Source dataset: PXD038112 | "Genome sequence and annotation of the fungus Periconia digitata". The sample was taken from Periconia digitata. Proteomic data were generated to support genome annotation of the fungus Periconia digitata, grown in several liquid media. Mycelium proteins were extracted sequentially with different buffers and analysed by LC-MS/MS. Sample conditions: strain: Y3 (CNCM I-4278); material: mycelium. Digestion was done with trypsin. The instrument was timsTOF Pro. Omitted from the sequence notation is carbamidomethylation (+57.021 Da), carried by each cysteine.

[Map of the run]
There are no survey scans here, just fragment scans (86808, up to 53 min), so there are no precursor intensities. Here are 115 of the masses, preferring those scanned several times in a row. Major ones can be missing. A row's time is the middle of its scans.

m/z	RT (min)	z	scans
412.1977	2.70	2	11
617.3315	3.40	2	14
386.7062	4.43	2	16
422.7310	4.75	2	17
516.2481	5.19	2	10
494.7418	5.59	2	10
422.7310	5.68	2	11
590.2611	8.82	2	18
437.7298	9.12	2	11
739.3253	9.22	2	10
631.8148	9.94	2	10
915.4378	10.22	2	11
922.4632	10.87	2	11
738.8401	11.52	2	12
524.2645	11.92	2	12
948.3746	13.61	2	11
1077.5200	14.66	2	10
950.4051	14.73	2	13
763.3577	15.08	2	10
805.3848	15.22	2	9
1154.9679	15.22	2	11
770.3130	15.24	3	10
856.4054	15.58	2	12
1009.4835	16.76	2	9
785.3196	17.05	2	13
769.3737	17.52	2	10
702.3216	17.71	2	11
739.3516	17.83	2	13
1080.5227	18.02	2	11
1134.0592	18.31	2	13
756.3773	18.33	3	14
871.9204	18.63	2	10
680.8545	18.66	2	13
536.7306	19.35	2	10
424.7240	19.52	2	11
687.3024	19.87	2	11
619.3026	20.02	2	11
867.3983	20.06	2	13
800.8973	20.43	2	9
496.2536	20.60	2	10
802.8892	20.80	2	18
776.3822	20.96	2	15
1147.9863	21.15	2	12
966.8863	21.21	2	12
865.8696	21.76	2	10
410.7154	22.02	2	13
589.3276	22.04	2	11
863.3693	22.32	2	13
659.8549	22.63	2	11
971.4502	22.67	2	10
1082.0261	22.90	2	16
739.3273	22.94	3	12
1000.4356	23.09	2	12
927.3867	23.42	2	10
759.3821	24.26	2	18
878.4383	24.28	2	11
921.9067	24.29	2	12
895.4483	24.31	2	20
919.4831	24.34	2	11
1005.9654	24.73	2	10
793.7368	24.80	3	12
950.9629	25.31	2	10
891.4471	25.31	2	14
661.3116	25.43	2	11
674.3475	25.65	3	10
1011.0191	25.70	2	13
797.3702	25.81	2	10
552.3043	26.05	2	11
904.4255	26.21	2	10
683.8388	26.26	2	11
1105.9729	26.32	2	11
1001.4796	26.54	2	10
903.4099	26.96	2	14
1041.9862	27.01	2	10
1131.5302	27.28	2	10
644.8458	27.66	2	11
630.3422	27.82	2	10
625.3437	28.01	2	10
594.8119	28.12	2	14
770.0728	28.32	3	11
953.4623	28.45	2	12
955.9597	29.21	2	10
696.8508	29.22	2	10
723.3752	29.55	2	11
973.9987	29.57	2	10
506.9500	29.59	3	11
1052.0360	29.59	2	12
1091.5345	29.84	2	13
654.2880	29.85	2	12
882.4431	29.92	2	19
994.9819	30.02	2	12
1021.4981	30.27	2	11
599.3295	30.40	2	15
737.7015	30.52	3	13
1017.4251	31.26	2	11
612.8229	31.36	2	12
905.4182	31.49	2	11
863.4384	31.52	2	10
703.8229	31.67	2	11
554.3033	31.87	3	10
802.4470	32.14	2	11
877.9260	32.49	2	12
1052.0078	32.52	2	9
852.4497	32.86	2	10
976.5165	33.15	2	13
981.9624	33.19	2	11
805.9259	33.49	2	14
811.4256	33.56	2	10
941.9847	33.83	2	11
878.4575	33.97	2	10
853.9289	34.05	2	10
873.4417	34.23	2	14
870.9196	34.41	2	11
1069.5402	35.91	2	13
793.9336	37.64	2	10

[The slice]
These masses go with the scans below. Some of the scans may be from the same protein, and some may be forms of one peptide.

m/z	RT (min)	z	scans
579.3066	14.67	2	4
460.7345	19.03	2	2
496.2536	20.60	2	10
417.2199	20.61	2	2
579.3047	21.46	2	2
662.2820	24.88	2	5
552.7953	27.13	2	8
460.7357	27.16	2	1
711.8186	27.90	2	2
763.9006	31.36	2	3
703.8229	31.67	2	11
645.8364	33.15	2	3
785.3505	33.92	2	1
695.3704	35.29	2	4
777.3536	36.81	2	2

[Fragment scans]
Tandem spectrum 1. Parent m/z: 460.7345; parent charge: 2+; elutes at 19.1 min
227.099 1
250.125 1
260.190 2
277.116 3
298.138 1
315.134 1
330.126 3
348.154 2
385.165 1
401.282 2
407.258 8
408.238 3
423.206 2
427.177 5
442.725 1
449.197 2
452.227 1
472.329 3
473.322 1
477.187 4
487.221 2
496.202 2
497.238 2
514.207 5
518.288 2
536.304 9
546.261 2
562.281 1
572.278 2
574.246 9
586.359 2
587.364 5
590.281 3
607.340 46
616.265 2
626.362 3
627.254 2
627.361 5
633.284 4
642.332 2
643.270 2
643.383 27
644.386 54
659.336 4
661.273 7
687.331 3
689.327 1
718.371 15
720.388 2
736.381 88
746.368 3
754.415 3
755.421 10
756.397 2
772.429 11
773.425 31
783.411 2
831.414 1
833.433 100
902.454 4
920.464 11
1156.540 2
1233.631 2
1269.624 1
Identified fragments:
* 260.190 = y2
* 407.258 = y3
* 536.304 = y4
* 607.340 = y5
* 736.381 = y6
* 833.433 = y7
* 385.165 = b4
* 514.207 = b5
* 661.273 = b6
* 518.288 = y4-H2O
* 718.371 = y6-H2O
* 496.202 = b5-H2O
* 643.270 = b6-H2O
* 633.284 = a6
* 452.227 = precursor-NH3²⁺
* 920.464 = precursor
* 227.099 = internal PE
* 277.116 = internal EF
* 298.138 = internal PEA
* 330.126 = internal EAE
* 348.154 = internal AEF
* 427.177 = internal PEAE
* 574.246 = internal PEAEF
* 687.331 = internal PEAEFL
ID: SPEAEFLK [high, 99%]

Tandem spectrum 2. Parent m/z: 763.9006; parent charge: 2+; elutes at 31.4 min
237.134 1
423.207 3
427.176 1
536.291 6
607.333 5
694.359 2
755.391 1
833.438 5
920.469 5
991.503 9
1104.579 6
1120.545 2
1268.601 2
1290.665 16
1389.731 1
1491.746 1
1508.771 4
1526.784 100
Relative to scan 1, the neutral mass is about 606.33 Da heavier. The peaks in common include scan 1's y7. Shifted by that mass: scan 1's b4 to 991.503 (b9 here), b5 to 1120.545 (b10 here).
Identified fragments:
* 833.438 = y7
* 1104.579 = y10
* 1290.665 = y11
* 1389.731 = y12
* 237.134 = b2
* 423.207 = b3
* 536.291 = b4
* 607.333 = b5
* 694.359 = b6
* 920.469 = b8
* 991.503 = b9
* 1120.545 = b10
* 755.391 = precursor-NH3²⁺
* 1526.784 = precursor
ID: HVWLASPEAEFLK [high, 99%]

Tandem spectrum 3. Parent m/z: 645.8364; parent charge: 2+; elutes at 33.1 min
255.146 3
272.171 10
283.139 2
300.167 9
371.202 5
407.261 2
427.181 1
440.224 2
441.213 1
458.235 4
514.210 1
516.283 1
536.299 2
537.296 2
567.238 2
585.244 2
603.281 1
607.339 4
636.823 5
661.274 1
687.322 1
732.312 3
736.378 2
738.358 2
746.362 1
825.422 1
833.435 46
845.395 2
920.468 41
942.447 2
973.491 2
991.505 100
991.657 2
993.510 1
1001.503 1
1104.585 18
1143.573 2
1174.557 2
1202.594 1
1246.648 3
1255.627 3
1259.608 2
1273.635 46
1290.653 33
Compared with scan 2, this peptide measures about 236.13 Da lighter. Recurring here: that scan's y7 and y10. Shifted by that mass: scan 2's b4 to 300.167 (b2 here), b5 to 371.202 (b3 here), b6 to 458.235 (b4 here).
Identified fragments:
* 407.261 = y3
* 536.299 = y4
* 607.339 = y5
* 736.378 = y6
* 833.435 = y7
* 920.468 = y8
* 991.505 = y9
* 1104.585 = y10
* 300.167 = b2
* 371.202 = b3
* 458.235 = b4
* 973.491 = y9-H2O
* 440.224 = b4-H2O
* 272.171 = a2
* 636.823 = precursor-H2O²⁺
* 1290.653 = precursor
* 427.181 = internal PEAE
ID: WLASPEAEFLK [high, 99%]

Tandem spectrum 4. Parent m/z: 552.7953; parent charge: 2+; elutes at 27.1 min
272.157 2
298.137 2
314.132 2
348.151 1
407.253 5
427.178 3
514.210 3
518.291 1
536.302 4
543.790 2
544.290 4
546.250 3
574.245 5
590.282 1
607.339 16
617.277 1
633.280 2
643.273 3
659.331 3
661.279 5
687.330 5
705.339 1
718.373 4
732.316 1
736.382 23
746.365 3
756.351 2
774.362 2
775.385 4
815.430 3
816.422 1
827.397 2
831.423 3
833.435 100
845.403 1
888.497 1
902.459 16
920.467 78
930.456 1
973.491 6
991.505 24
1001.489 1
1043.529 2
Against scan 1, the neutral mass is about 184.12 Da heavier. Shared peaks include scan 1's y4, y5, y6 and y7. Moved by the same mass: scan 1's b6 to 845.403 (b8 here).
Identified fragments:
* 536.302 = y4
* 607.339 = y5
* 736.382 = y6
* 833.435 = y7
* 920.467 = y8
* 991.505 = y9
* 272.157 = b3
* 845.403 = b8
* 518.291 = y4-H2O
* 718.373 = y6-H2O
* 815.430 = y7-H2O
* 816.422 = y7-NH3
* 902.459 = y8-H2O
* 973.491 = y9-H2O
* 827.397 = b8-H2O
* 543.790 = precursor-H2O²⁺
* 544.290 = precursor-NH3²⁺
* 298.137 = internal PEA
* 314.132 = internal SPE
* 348.151 = internal AEF
* 427.178 = internal PEAE
* 574.245 = internal PEAEF
* 687.330 = internal PEAEFL
ID: LASPEAEFLK [high, 99%]

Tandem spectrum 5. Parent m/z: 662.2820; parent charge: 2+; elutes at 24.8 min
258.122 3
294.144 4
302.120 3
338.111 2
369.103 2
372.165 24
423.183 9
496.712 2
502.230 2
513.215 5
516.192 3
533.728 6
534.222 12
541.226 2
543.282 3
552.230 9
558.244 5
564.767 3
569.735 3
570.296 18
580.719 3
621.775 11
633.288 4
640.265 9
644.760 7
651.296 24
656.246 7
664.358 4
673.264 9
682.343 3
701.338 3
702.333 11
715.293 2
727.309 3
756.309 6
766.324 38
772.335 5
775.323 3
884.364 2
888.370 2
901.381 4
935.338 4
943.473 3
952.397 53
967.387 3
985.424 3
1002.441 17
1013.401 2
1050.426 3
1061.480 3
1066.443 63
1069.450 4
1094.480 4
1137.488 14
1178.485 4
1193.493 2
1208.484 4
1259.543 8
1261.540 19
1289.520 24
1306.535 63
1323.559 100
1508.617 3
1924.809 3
Identified fragments:
* 294.144 = y2
* 423.183 = y3
* 552.230 = y4
* 651.296 = y5
* 766.324 = y6
* 952.397 = y7
* 1066.443 = y8
* 533.728 = y8²⁺
* 1137.488 = y9
* 258.122 = b2
* 372.165 = b3
* 558.244 = b4
* 673.264 = b5
* 772.335 = b6
* 901.381 = b7
* 534.222 = y4-H2O
* 633.288 = y5-H2O
* 1002.441 = y8-CH4SO
* 541.226 = b4-NH3
* 656.246 = b5-NH3
* 884.364 = b7-NH3
* 1013.401 = b8-NH3
* 1323.559 = precursor
ID: WANWDVEEM[+15.9949]K [high, 99%]

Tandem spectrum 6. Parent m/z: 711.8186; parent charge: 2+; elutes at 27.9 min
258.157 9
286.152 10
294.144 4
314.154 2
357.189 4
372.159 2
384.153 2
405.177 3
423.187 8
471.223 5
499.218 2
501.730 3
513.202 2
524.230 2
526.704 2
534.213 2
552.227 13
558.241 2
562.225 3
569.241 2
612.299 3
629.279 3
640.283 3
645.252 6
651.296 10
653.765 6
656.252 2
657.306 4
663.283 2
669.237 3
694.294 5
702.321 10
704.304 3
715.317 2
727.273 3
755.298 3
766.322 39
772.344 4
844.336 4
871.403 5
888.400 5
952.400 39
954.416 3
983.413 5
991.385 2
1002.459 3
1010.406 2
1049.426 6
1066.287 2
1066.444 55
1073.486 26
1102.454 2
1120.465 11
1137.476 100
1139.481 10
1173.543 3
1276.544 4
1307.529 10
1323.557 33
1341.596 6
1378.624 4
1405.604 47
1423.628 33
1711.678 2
Relative to scan 5, the neutral mass is about 99.07 Da heavier. The peaks in common include scan 5's y2, y3, y4, y5, y6, y7, y8 and y9. Shifted by that mass: that scan's b2 to 357.189 (b3 here), b4 to 657.306 (b5 here), b5 to 772.344 (b6 here), b6 to 871.403 (b7 here).
Identified fragments:
* 294.144 = y2
* 423.187 = y3
* 552.227 = y4
* 651.296 = y5
* 766.322 = y6
* 952.400 = y7
* 1066.444 = y8
* 1137.476 = y9
* 569.241 = y9²⁺
* 1323.557 = y10
* 286.152 = b2
* 357.189 = b3
* 657.306 = b5
* 772.344 = b6
* 871.403 = b7
* 405.177 = y3-H2O
* 534.213 = y4-H2O
* 702.321 = y6-CH4SO
* 888.400 = y7-CH4SO
* 1049.426 = y8-NH3
* 1073.486 = y9-CH4SO
* 653.765 = y10-NH3²⁺
* 640.283 = b5-NH3
* 983.413 = b8-NH3
* 258.157 = a2
* 558.241 = internal WANW
ID: VWANWDVEEM[+15.9949]K [high, 99%]

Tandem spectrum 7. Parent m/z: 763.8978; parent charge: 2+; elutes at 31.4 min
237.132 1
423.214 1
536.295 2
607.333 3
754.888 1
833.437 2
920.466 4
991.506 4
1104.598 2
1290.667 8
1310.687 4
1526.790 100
The same precursor as scan 2 and at about the same time. Recurring here: scan 2's b3, b4, b5, b8, b9, y7, y10 and y11.
Identified fragments:
* 833.437 = y7
* 1104.598 = y10
* 1290.667 = y11
* 237.132 = b2
* 423.214 = b3
* 536.295 = b4
* 607.333 = b5
* 920.466 = b8
* 991.506 = b9
* 754.888 = precursor-H2O²⁺
* 1526.790 = precursor
ID: HVWLASPEAEFLK [high, 99%]

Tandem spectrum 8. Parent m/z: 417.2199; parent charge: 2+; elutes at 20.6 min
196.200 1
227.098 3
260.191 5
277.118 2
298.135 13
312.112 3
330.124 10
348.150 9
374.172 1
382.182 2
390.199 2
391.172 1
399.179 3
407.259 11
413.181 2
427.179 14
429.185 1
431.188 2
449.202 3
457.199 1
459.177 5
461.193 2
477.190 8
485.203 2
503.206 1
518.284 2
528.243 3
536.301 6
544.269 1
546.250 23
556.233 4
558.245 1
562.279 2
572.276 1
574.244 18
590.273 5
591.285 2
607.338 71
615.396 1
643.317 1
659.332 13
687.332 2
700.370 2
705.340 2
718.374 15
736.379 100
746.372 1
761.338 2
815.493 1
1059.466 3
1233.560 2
Compared with scan 1, the neutral mass is about 87.03 Da lighter. Recurring here: scan 1's y2, y3, y4, y5 and y6. Moved by the same mass: that scan's b4 to 298.135 (b3 here), b5 to 427.179 (b4 here), b6 to 574.244 (b5 here).
Identified fragments:
* 260.191 = y2
* 407.259 = y3
* 536.301 = y4
* 607.338 = y5
* 736.379 = y6
* 227.098 = b2
* 298.135 = b3
* 427.179 = b4
* 574.244 = b5
* 687.332 = b6
* 518.284 = y4-H2O
* 718.374 = y6-H2O
* 556.233 = b5-H2O
* 546.250 = a5
* 659.332 = a6
* 330.124 = internal EAE
* 348.150 = internal AEF
* 390.199 = internal EFL
* 477.190 = internal EAEF
ID: PEAEFLK [high, 99%]

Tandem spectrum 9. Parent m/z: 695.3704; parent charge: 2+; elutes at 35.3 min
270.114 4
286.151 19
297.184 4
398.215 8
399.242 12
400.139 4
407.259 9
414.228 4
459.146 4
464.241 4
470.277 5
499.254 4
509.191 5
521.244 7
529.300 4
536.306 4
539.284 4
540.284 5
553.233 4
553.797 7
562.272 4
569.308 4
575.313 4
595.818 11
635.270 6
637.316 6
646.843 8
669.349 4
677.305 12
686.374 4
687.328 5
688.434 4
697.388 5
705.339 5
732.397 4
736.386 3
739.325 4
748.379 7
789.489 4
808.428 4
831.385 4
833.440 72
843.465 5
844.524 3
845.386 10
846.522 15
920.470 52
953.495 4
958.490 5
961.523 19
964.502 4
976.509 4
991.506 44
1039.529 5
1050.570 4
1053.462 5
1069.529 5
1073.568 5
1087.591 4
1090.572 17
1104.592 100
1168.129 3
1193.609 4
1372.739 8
Relative to scan 3, this peptide measures about 99.07 Da heavier. Shared peaks include scan 3's y3, y4, y6, y7, y8, y9 and y10. Moved by the same mass: that scan's b2 to 399.242 (b3 here), b3 to 470.277 (b4 here).
Identified fragments:
* 407.259 = y3
* 536.306 = y4
* 736.386 = y6
* 833.440 = y7
* 920.470 = y8
* 991.506 = y9
* 1104.592 = y10
* 286.151 = b2
* 399.242 = b3
* 470.277 = b4
* 686.374 = precursor-H2O²⁺
ID: VWLASPEAEFLK [high, 99%]

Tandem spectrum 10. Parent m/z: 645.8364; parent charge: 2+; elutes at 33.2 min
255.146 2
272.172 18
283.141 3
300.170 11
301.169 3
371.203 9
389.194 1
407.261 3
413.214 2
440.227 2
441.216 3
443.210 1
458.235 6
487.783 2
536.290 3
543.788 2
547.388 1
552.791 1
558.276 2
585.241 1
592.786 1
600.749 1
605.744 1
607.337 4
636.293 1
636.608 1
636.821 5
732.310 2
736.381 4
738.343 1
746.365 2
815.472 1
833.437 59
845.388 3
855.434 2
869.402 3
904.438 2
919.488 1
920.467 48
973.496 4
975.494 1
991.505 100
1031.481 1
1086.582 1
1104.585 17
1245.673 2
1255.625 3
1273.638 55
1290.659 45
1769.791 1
Same precursor as scan 3 and at about the same time. Recurring here: that scan's b4, y3, y5, y6, y7, y8, y9 and y10.
Identified fragments:
* 407.261 = y3
* 607.337 = y5
* 736.381 = y6
* 833.437 = y7
* 920.467 = y8
* 991.505 = y9
* 1104.585 = y10
* 552.791 = y10²⁺
* 300.170 = b2
* 371.203 = b3
* 458.235 = b4
* 1031.481 = b9
* 973.496 = y9-H2O
* 1086.582 = y10-H2O
* 543.788 = y10-H2O²⁺
* 440.227 = b4-H2O
* 272.172 = a2
* 636.821 = precursor-H2O²⁺
* 1290.659 = precursor
ID: WLASPEAEFLK [high, 99%]

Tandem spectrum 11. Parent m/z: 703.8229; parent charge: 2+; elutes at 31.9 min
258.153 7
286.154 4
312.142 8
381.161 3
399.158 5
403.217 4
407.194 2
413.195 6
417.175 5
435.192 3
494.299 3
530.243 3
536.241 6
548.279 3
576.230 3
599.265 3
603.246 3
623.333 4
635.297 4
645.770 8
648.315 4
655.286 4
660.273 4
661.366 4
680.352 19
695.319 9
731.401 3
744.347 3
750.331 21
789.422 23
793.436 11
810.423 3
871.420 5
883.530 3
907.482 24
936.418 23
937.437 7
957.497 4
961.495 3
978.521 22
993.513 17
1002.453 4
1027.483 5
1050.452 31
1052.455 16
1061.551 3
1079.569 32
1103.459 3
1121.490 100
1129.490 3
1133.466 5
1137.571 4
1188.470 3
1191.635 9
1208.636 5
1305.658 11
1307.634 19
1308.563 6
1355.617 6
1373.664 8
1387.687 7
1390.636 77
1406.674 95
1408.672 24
Relative to scan 6, this peptide measures about 15.99 Da lighter. Shared peaks include scan 6's b2. Shifted by that mass: that scan's y3 to 407.194, y4 to 536.241, y6 to 750.331, y7 to 936.418, y8 to 1050.452.
Identified fragments:
* 407.194 = y3
* 536.241 = y4
* 750.331 = y6
* 936.418 = y7
* 1050.452 = y8
* 1121.490 = y9
* 286.154 = b2
* 1129.490 = b9
* 645.770 = y10-NH3²⁺
ID: VWANWDVEEMK [high, 99%]

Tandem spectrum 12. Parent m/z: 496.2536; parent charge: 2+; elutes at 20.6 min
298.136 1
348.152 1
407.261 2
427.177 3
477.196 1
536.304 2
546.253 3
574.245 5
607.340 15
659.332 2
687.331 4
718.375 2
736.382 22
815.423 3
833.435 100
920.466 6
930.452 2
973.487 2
Relative to scan 1, the neutral mass is about 71.04 Da heavier. Shared peaks include that scan's y3, y4, y5, y6 and y7.
Identified fragments:
* 407.261 = y3
* 536.304 = y4
* 607.340 = y5
* 736.382 = y6
* 833.435 = y7
* 920.466 = y8
* 718.375 = y6-H2O
* 815.423 = y7-H2O
* 298.136 = internal PEA
* 348.152 = internal AEF
* 427.177 = internal PEAE
* 477.196 = internal EAEF
* 574.245 = internal PEAEF
* 687.331 = internal PEAEFL
ID: ASPEAEFLK [high, 99%]

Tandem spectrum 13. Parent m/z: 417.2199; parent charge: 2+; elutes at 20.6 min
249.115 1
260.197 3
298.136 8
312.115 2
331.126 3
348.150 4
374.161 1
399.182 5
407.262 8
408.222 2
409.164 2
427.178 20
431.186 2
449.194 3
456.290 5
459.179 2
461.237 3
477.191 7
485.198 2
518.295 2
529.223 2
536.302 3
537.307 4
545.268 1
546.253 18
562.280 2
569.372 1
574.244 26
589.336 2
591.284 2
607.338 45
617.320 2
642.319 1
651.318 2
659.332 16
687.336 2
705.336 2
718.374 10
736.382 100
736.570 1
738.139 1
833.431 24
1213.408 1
Same precursor as scan 8 and at about the same time. The peaks in common include scan 8's b4, b5, b6, y2, y3, y4, y5 and y6.
Identified fragments:
* 260.197 = y2
* 407.262 = y3
* 536.302 = y4
* 607.338 = y5
* 736.382 = y6
* 298.136 = b3
* 427.178 = b4
* 574.244 = b5
* 687.336 = b6
* 518.295 = y4-H2O
* 589.336 = y5-H2O
* 718.374 = y6-H2O
* 409.164 = b4-H2O
* 399.182 = a4
* 546.253 = a5
* 659.332 = a6
* 833.431 = precursor
* 348.150 = internal AEF
* 461.237 = internal AEFL
* 477.191 = internal EAEF
ID: PEAEFLK [high, 99%]

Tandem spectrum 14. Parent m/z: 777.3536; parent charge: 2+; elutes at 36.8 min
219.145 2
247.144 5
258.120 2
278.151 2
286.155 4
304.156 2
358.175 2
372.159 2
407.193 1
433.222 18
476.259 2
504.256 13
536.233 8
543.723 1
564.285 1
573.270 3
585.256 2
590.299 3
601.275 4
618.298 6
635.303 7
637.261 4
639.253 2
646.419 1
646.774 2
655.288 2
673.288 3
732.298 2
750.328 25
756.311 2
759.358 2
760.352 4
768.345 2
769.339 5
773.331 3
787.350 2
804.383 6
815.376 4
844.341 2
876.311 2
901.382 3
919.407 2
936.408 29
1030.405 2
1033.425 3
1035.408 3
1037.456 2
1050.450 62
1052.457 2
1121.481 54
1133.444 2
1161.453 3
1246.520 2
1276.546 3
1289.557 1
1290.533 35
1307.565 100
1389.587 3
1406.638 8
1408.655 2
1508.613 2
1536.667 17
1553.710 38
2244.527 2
Against scan 11, this peptide measures about 147.06 Da heavier. Shared peaks include scan 11's y3, y4, y6, y7, y8 and y9. Shifted by that mass: scan 11's b2 to 433.222 (b3 here), b9 to 1276.546 (b10 here).
Identified fragments:
* 278.151 = y2
* 407.193 = y3
* 536.233 = y4
* 635.303 = y5
* 750.328 = y6
* 936.408 = y7
* 1050.450 = y8
* 1121.481 = y9
* 1307.565 = y10
* 1406.638 = y11
* 247.144 = b2
* 433.222 = b3
* 504.256 = b4
* 618.298 = b5
* 804.383 = b6
* 919.407 = b7
* 1276.546 = b10
* 1033.425 = y8-NH3
* 1289.557 = y10-H2O
* 1290.533 = y10-NH3
* 601.275 = b5-NH3
* 787.350 = b6-NH3
* 901.382 = b7-H2O
* 1389.587 = b11-H2O
* 219.145 = a2
* 476.259 = a4
* 768.345 = precursor-H2O²⁺
* 1553.710 = precursor
* 258.120 = internal WA
* 286.155 = internal VW
ID: FVWANWDVEEMK [high, 99%]

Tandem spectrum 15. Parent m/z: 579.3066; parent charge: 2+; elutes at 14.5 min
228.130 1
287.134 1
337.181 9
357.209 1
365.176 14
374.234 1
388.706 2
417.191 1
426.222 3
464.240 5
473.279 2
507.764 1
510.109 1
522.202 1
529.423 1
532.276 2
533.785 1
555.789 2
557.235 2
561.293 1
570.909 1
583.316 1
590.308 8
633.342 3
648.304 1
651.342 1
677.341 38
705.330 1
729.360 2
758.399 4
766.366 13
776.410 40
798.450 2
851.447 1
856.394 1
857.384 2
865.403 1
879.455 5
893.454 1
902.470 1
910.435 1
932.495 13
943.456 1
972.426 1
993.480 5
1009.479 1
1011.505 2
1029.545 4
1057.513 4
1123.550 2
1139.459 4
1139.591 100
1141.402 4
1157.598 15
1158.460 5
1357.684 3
Identified fragments:
* 374.234 = y3
* 590.308 = y5
* 677.341 = y6
* 776.410 = y7
* 388.706 = y7²⁺
* 932.495 = y9
* 1029.545 = y10
* 1011.505 = b10
* 357.209 = y3-NH3
* 758.399 = y7-H2O
* 365.176 = b4-NH3
* 464.240 = b5-NH3
* 651.342 = b7-H2O
* 766.366 = b8-H2O
* 879.455 = b9-H2O
* 993.480 = b10-H2O
* 1157.598 = precursor
* 228.130 = internal LN
* 417.191 = internal STDL
ID: QPGVVSTDLNK [high, 99%]

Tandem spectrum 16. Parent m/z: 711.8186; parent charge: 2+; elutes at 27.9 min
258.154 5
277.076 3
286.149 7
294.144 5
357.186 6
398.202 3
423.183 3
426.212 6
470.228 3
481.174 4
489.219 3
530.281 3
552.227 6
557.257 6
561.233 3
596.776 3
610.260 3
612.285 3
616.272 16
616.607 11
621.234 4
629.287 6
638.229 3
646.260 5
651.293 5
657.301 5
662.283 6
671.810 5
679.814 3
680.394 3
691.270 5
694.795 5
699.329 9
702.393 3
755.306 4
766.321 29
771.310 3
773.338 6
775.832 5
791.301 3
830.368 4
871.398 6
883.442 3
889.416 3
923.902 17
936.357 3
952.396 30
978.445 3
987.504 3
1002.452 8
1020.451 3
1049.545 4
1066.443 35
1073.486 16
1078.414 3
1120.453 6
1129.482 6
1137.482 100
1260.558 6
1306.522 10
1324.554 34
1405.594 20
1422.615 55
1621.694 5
The same precursor as scan 6 and at about the same time. Shared peaks include scan 6's y2, y3, y4, y5, y6, y7, y8 and y9.
Identified fragments:
* 294.144 = y2
* 423.183 = y3
* 552.227 = y4
* 651.293 = y5
* 766.321 = y6
* 952.396 = y7
* 1066.443 = y8
* 1137.482 = y9
* 662.283 = y10²⁺
* 286.149 = b2
* 357.186 = b3
* 657.301 = b5
* 871.398 = b7
* 1129.482 = b9
* 1120.453 = y9-NH3
* 1306.522 = y10-NH3
* 755.306 = b6-NH3
* 258.154 = a2
* 679.814 = precursor-CH4SO²⁺
* 1422.615 = precursor
ID: VWANWDVEEM[+15.9949]K [high, 99%]

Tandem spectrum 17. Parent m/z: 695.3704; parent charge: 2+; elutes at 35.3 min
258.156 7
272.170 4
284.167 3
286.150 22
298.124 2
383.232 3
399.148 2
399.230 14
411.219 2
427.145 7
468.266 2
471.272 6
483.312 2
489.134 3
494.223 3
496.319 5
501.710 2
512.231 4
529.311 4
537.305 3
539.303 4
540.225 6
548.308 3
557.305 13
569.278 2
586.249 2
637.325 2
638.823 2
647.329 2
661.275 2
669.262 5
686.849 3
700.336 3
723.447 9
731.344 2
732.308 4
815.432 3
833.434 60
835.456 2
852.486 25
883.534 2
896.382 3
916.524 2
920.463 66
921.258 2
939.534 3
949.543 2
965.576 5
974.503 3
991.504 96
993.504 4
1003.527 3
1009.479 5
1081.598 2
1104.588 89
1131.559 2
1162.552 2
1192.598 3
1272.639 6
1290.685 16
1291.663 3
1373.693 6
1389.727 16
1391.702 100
Same precursor as scan 9 and at about the same time. The peaks in common include that scan's b2, y7, y8, y9 and y10.
Identified fragments:
* 833.434 = y7
* 920.463 = y8
* 991.504 = y9
* 1104.588 = y10
* 286.150 = b2
* 557.305 = b5
* 815.432 = y7-H2O
* 637.325 = y11-NH3²⁺
* 258.156 = a2
* 529.311 = a5
* 686.849 = precursor-NH3²⁺
* 1389.727 = precursor
ID: VWLASPEAEFLK [fairly high, 90%]

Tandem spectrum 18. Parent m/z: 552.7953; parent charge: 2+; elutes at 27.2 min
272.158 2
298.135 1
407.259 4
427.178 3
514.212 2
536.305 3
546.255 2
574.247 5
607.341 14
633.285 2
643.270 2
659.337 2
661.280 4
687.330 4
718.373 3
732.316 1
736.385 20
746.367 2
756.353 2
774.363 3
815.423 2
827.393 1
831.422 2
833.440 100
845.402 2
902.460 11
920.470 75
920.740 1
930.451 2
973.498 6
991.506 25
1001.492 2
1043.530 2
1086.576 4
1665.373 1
The same precursor as scan 4 and at about the same time. The peaks in common include that scan's b3, b8, y4, y5, y6, y7, y8 and y9.
Identified fragments:
* 407.259 = y3
* 536.305 = y4
* 607.341 = y5
* 736.385 = y6
* 833.440 = y7
* 920.470 = y8
* 991.506 = y9
* 272.158 = b3
* 845.402 = b8
* 718.373 = y6-H2O
* 815.423 = y7-H2O
* 902.460 = y8-H2O
* 973.498 = y9-H2O
* 827.393 = b8-H2O
* 427.178 = internal PEAE
* 574.247 = internal PEAEF
* 687.330 = internal PEAEFL
ID: LASPEAEFLK [high, 99%]

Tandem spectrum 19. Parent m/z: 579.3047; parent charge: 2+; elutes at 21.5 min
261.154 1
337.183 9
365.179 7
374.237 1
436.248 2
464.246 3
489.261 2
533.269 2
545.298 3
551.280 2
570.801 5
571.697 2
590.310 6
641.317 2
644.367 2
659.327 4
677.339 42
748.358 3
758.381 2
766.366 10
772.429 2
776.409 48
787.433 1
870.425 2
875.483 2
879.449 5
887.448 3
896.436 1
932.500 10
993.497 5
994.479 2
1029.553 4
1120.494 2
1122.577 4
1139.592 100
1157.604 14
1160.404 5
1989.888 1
The same precursor as scan 15, but 7 min later. Recurring here: that scan's y3, y5, y6, y7, y9 and y10.
Identified fragments:
* 261.154 = y2
* 374.237 = y3
* 489.261 = y4
* 590.310 = y5
* 677.339 = y6
* 776.409 = y7
* 875.483 = y8
* 932.500 = y9
* 1029.553 = y10
* 659.327 = y6-H2O
* 365.179 = b4-NH3
* 464.246 = b5-NH3
* 551.280 = b6-NH3
* 766.366 = b8-H2O
* 879.449 = b9-H2O
* 993.497 = b10-H2O
* 994.479 = b10-NH3
* 570.801 = precursor-NH3²⁺
* 1157.604 = precursor
ID: QPGVVSTDLNK [high, 99%]

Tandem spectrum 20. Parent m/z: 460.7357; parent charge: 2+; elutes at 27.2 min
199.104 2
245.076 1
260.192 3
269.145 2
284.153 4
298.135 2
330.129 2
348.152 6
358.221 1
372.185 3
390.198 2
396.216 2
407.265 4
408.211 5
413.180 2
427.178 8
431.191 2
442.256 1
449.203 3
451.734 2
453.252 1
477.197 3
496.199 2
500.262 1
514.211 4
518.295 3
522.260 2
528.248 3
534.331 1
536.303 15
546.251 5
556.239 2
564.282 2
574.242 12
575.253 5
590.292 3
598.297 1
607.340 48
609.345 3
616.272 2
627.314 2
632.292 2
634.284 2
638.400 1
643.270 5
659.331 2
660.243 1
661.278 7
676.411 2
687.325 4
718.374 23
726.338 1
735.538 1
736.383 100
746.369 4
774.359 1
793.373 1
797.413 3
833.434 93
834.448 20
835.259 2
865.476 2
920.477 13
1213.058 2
The same precursor as scan 1, but 8 min later. The peaks in common include scan 1's b5, b6, y2, y3, y4, y5, y6 and y7.
Identified fragments:
* 260.192 = y2
* 407.265 = y3
* 536.303 = y4
* 607.340 = y5
* 736.383 = y6
* 833.434 = y7
* 514.211 = b5
* 661.278 = b6
* 774.359 = b7
* 518.295 = y4-H2O
* 718.374 = y6-H2O
* 408.211 = y7-H2O²⁺
* 496.199 = b5-H2O
* 643.270 = b6-H2O
* 746.369 = a7
* 451.734 = precursor-H2O²⁺
* 298.135 = internal PEA
* 330.129 = internal EAE
* 348.152 = internal AEF
* 390.198 = internal EFL
* 427.178 = internal PEAE
* 477.197 = internal EAEF
* 574.242 = internal PEAEF
* 687.325 = internal PEAEFL
ID: SPEAEFLK [high, 99%]

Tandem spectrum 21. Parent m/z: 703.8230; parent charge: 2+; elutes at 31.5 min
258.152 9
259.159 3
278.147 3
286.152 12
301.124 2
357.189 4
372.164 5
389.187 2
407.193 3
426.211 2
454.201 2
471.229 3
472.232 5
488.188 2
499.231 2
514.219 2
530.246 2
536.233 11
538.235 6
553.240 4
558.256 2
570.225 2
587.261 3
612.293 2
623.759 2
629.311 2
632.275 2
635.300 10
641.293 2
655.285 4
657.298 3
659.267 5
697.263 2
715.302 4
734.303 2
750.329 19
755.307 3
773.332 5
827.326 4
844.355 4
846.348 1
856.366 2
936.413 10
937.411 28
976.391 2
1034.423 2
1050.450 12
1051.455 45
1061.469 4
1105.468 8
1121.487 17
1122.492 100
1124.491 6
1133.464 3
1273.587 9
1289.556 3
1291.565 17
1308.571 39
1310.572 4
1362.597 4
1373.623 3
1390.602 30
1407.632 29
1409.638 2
Same precursor as scan 11 and at about the same time. The peaks in common include scan 11's b2, y3, y4, y6, y7, y8 and y9.
Identified fragments:
* 278.147 = y2
* 407.193 = y3
* 536.233 = y4
* 635.300 = y5
* 750.329 = y6
* 936.413 = y7
* 1050.450 = y8
* 1121.487 = y9
* 286.152 = b2
* 357.189 = b3
* 471.229 = b4
* 389.187 = y3-H2O
* 1289.556 = y10-H2O
* 454.201 = b4-NH3
* 755.307 = b6-NH3
* 372.164 = internal WAN
ID: VWANWDVEEMK [high, 99%]

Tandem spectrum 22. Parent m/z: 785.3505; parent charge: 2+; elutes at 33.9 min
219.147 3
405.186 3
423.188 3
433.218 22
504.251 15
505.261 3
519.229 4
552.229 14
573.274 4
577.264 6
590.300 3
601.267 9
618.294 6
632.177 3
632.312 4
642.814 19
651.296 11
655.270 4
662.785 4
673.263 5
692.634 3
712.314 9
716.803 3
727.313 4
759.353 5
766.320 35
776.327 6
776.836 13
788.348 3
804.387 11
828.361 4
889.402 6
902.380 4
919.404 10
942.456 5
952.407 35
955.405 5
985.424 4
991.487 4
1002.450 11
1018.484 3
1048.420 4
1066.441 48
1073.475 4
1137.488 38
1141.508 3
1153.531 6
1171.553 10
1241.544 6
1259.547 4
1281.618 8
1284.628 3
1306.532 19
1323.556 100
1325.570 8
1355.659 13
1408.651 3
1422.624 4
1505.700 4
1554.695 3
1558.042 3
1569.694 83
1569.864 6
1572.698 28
Compared with scan 14, this peptide measures about 15.99 Da heavier. The peaks in common include that scan's b3, b4, b5, b6 and b7. Moved by the same mass: scan 14's y3 to 423.188, y4 to 552.229, y5 to 651.296, y6 to 766.320, y7 to 952.407.
Identified fragments:
* 423.188 = y3
* 552.229 = y4
* 651.296 = y5
* 766.320 = y6
* 952.407 = y7
* 1066.441 = y8
* 1137.488 = y9
* 1323.556 = y10
* 1422.624 = y11
* 433.218 = b3
* 504.251 = b4
* 618.294 = b5
* 804.387 = b6
* 919.404 = b7
* 1018.484 = b8
* 1002.450 = y8-CH4SO
* 1048.420 = y8-H2O
* 1073.475 = y9-CH4SO
* 1306.532 = y10-NH3
* 601.267 = b5-NH3
* 902.380 = b7-NH3
* 1259.547 = b10-NH3
* 219.147 = a2
* 590.300 = a5
* 776.836 = precursor-NH3²⁺
* 1569.694 = precursor
ID: FVWANWDVEEM[+15.9949]K [high, 99%]

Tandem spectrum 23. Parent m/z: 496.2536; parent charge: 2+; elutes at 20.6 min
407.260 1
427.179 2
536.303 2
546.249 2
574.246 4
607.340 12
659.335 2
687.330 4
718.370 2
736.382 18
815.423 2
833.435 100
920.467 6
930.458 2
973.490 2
The same precursor as scan 12 and at about the same time. Recurring here: scan 12's y3, y4, y5, y6, y7 and y8.
Identified fragments:
* 407.260 = y3
* 536.303 = y4
* 607.340 = y5
* 736.382 = y6
* 833.435 = y7
* 920.467 = y8
* 718.370 = y6-H2O
* 815.423 = y7-H2O
* 427.179 = internal PEAE
* 574.246 = internal PEAEF
* 687.330 = internal PEAEFL
ID: ASPEAEFLK [high, 99%]

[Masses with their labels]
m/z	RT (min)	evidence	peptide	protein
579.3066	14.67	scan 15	QPGVVSTDLNK	NAD(P)-binding protein (A0A9W4XR56)
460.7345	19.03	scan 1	SPEAEFLK	NAD(P)-binding protein (A0A9W4XR56)
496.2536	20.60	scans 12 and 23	ASPEAEFLK	NAD(P)-binding protein (A0A9W4XR56)
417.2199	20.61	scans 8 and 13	PEAEFLK	NAD(P)-binding protein (A0A9W4XR56)
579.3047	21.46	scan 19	QPGVVSTDLNK	NAD(P)-binding protein (A0A9W4XR56)
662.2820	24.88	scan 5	WANWDVEEM[+15.9949]K	NAD(P)-binding protein (A0A9W4XR56)
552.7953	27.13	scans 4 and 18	LASPEAEFLK	NAD(P)-binding protein (A0A9W4XR56)
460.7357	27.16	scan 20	SPEAEFLK	NAD(P)-binding protein (A0A9W4XR56)
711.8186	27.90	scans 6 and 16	VWANWDVEEM[+15.9949]K	NAD(P)-binding protein (A0A9W4XR56)
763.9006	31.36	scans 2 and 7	HVWLASPEAEFLK	NAD(P)-binding protein (A0A9W4XR56)
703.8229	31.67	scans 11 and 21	VWANWDVEEMK	NAD(P)-binding protein (A0A9W4XR56)
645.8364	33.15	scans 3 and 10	WLASPEAEFLK	NAD(P)-binding protein (A0A9W4XR56)
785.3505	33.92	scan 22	FVWANWDVEEM[+15.9949]K	NAD(P)-binding protein (A0A9W4XR56)
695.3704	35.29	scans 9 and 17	VWLASPEAEFLK	NAD(P)-binding protein (A0A9W4XR56)
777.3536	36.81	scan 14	FVWANWDVEEMK	NAD(P)-binding protein (A0A9W4XR56)

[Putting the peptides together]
- Scans 1, 2, 3, 4, 5, 6, 7, 8, 9, 10, 11, 12, 13, 14, 15, 16, 17, 18, 19, 20, 21, 22 and 23: 11 peptides of NAD(P)-binding protein (PDIGIT_LOCUS2719, A0A9W4XR56). These scans cover residues 221-231, 248-260 and 263-274 of its 295 residues.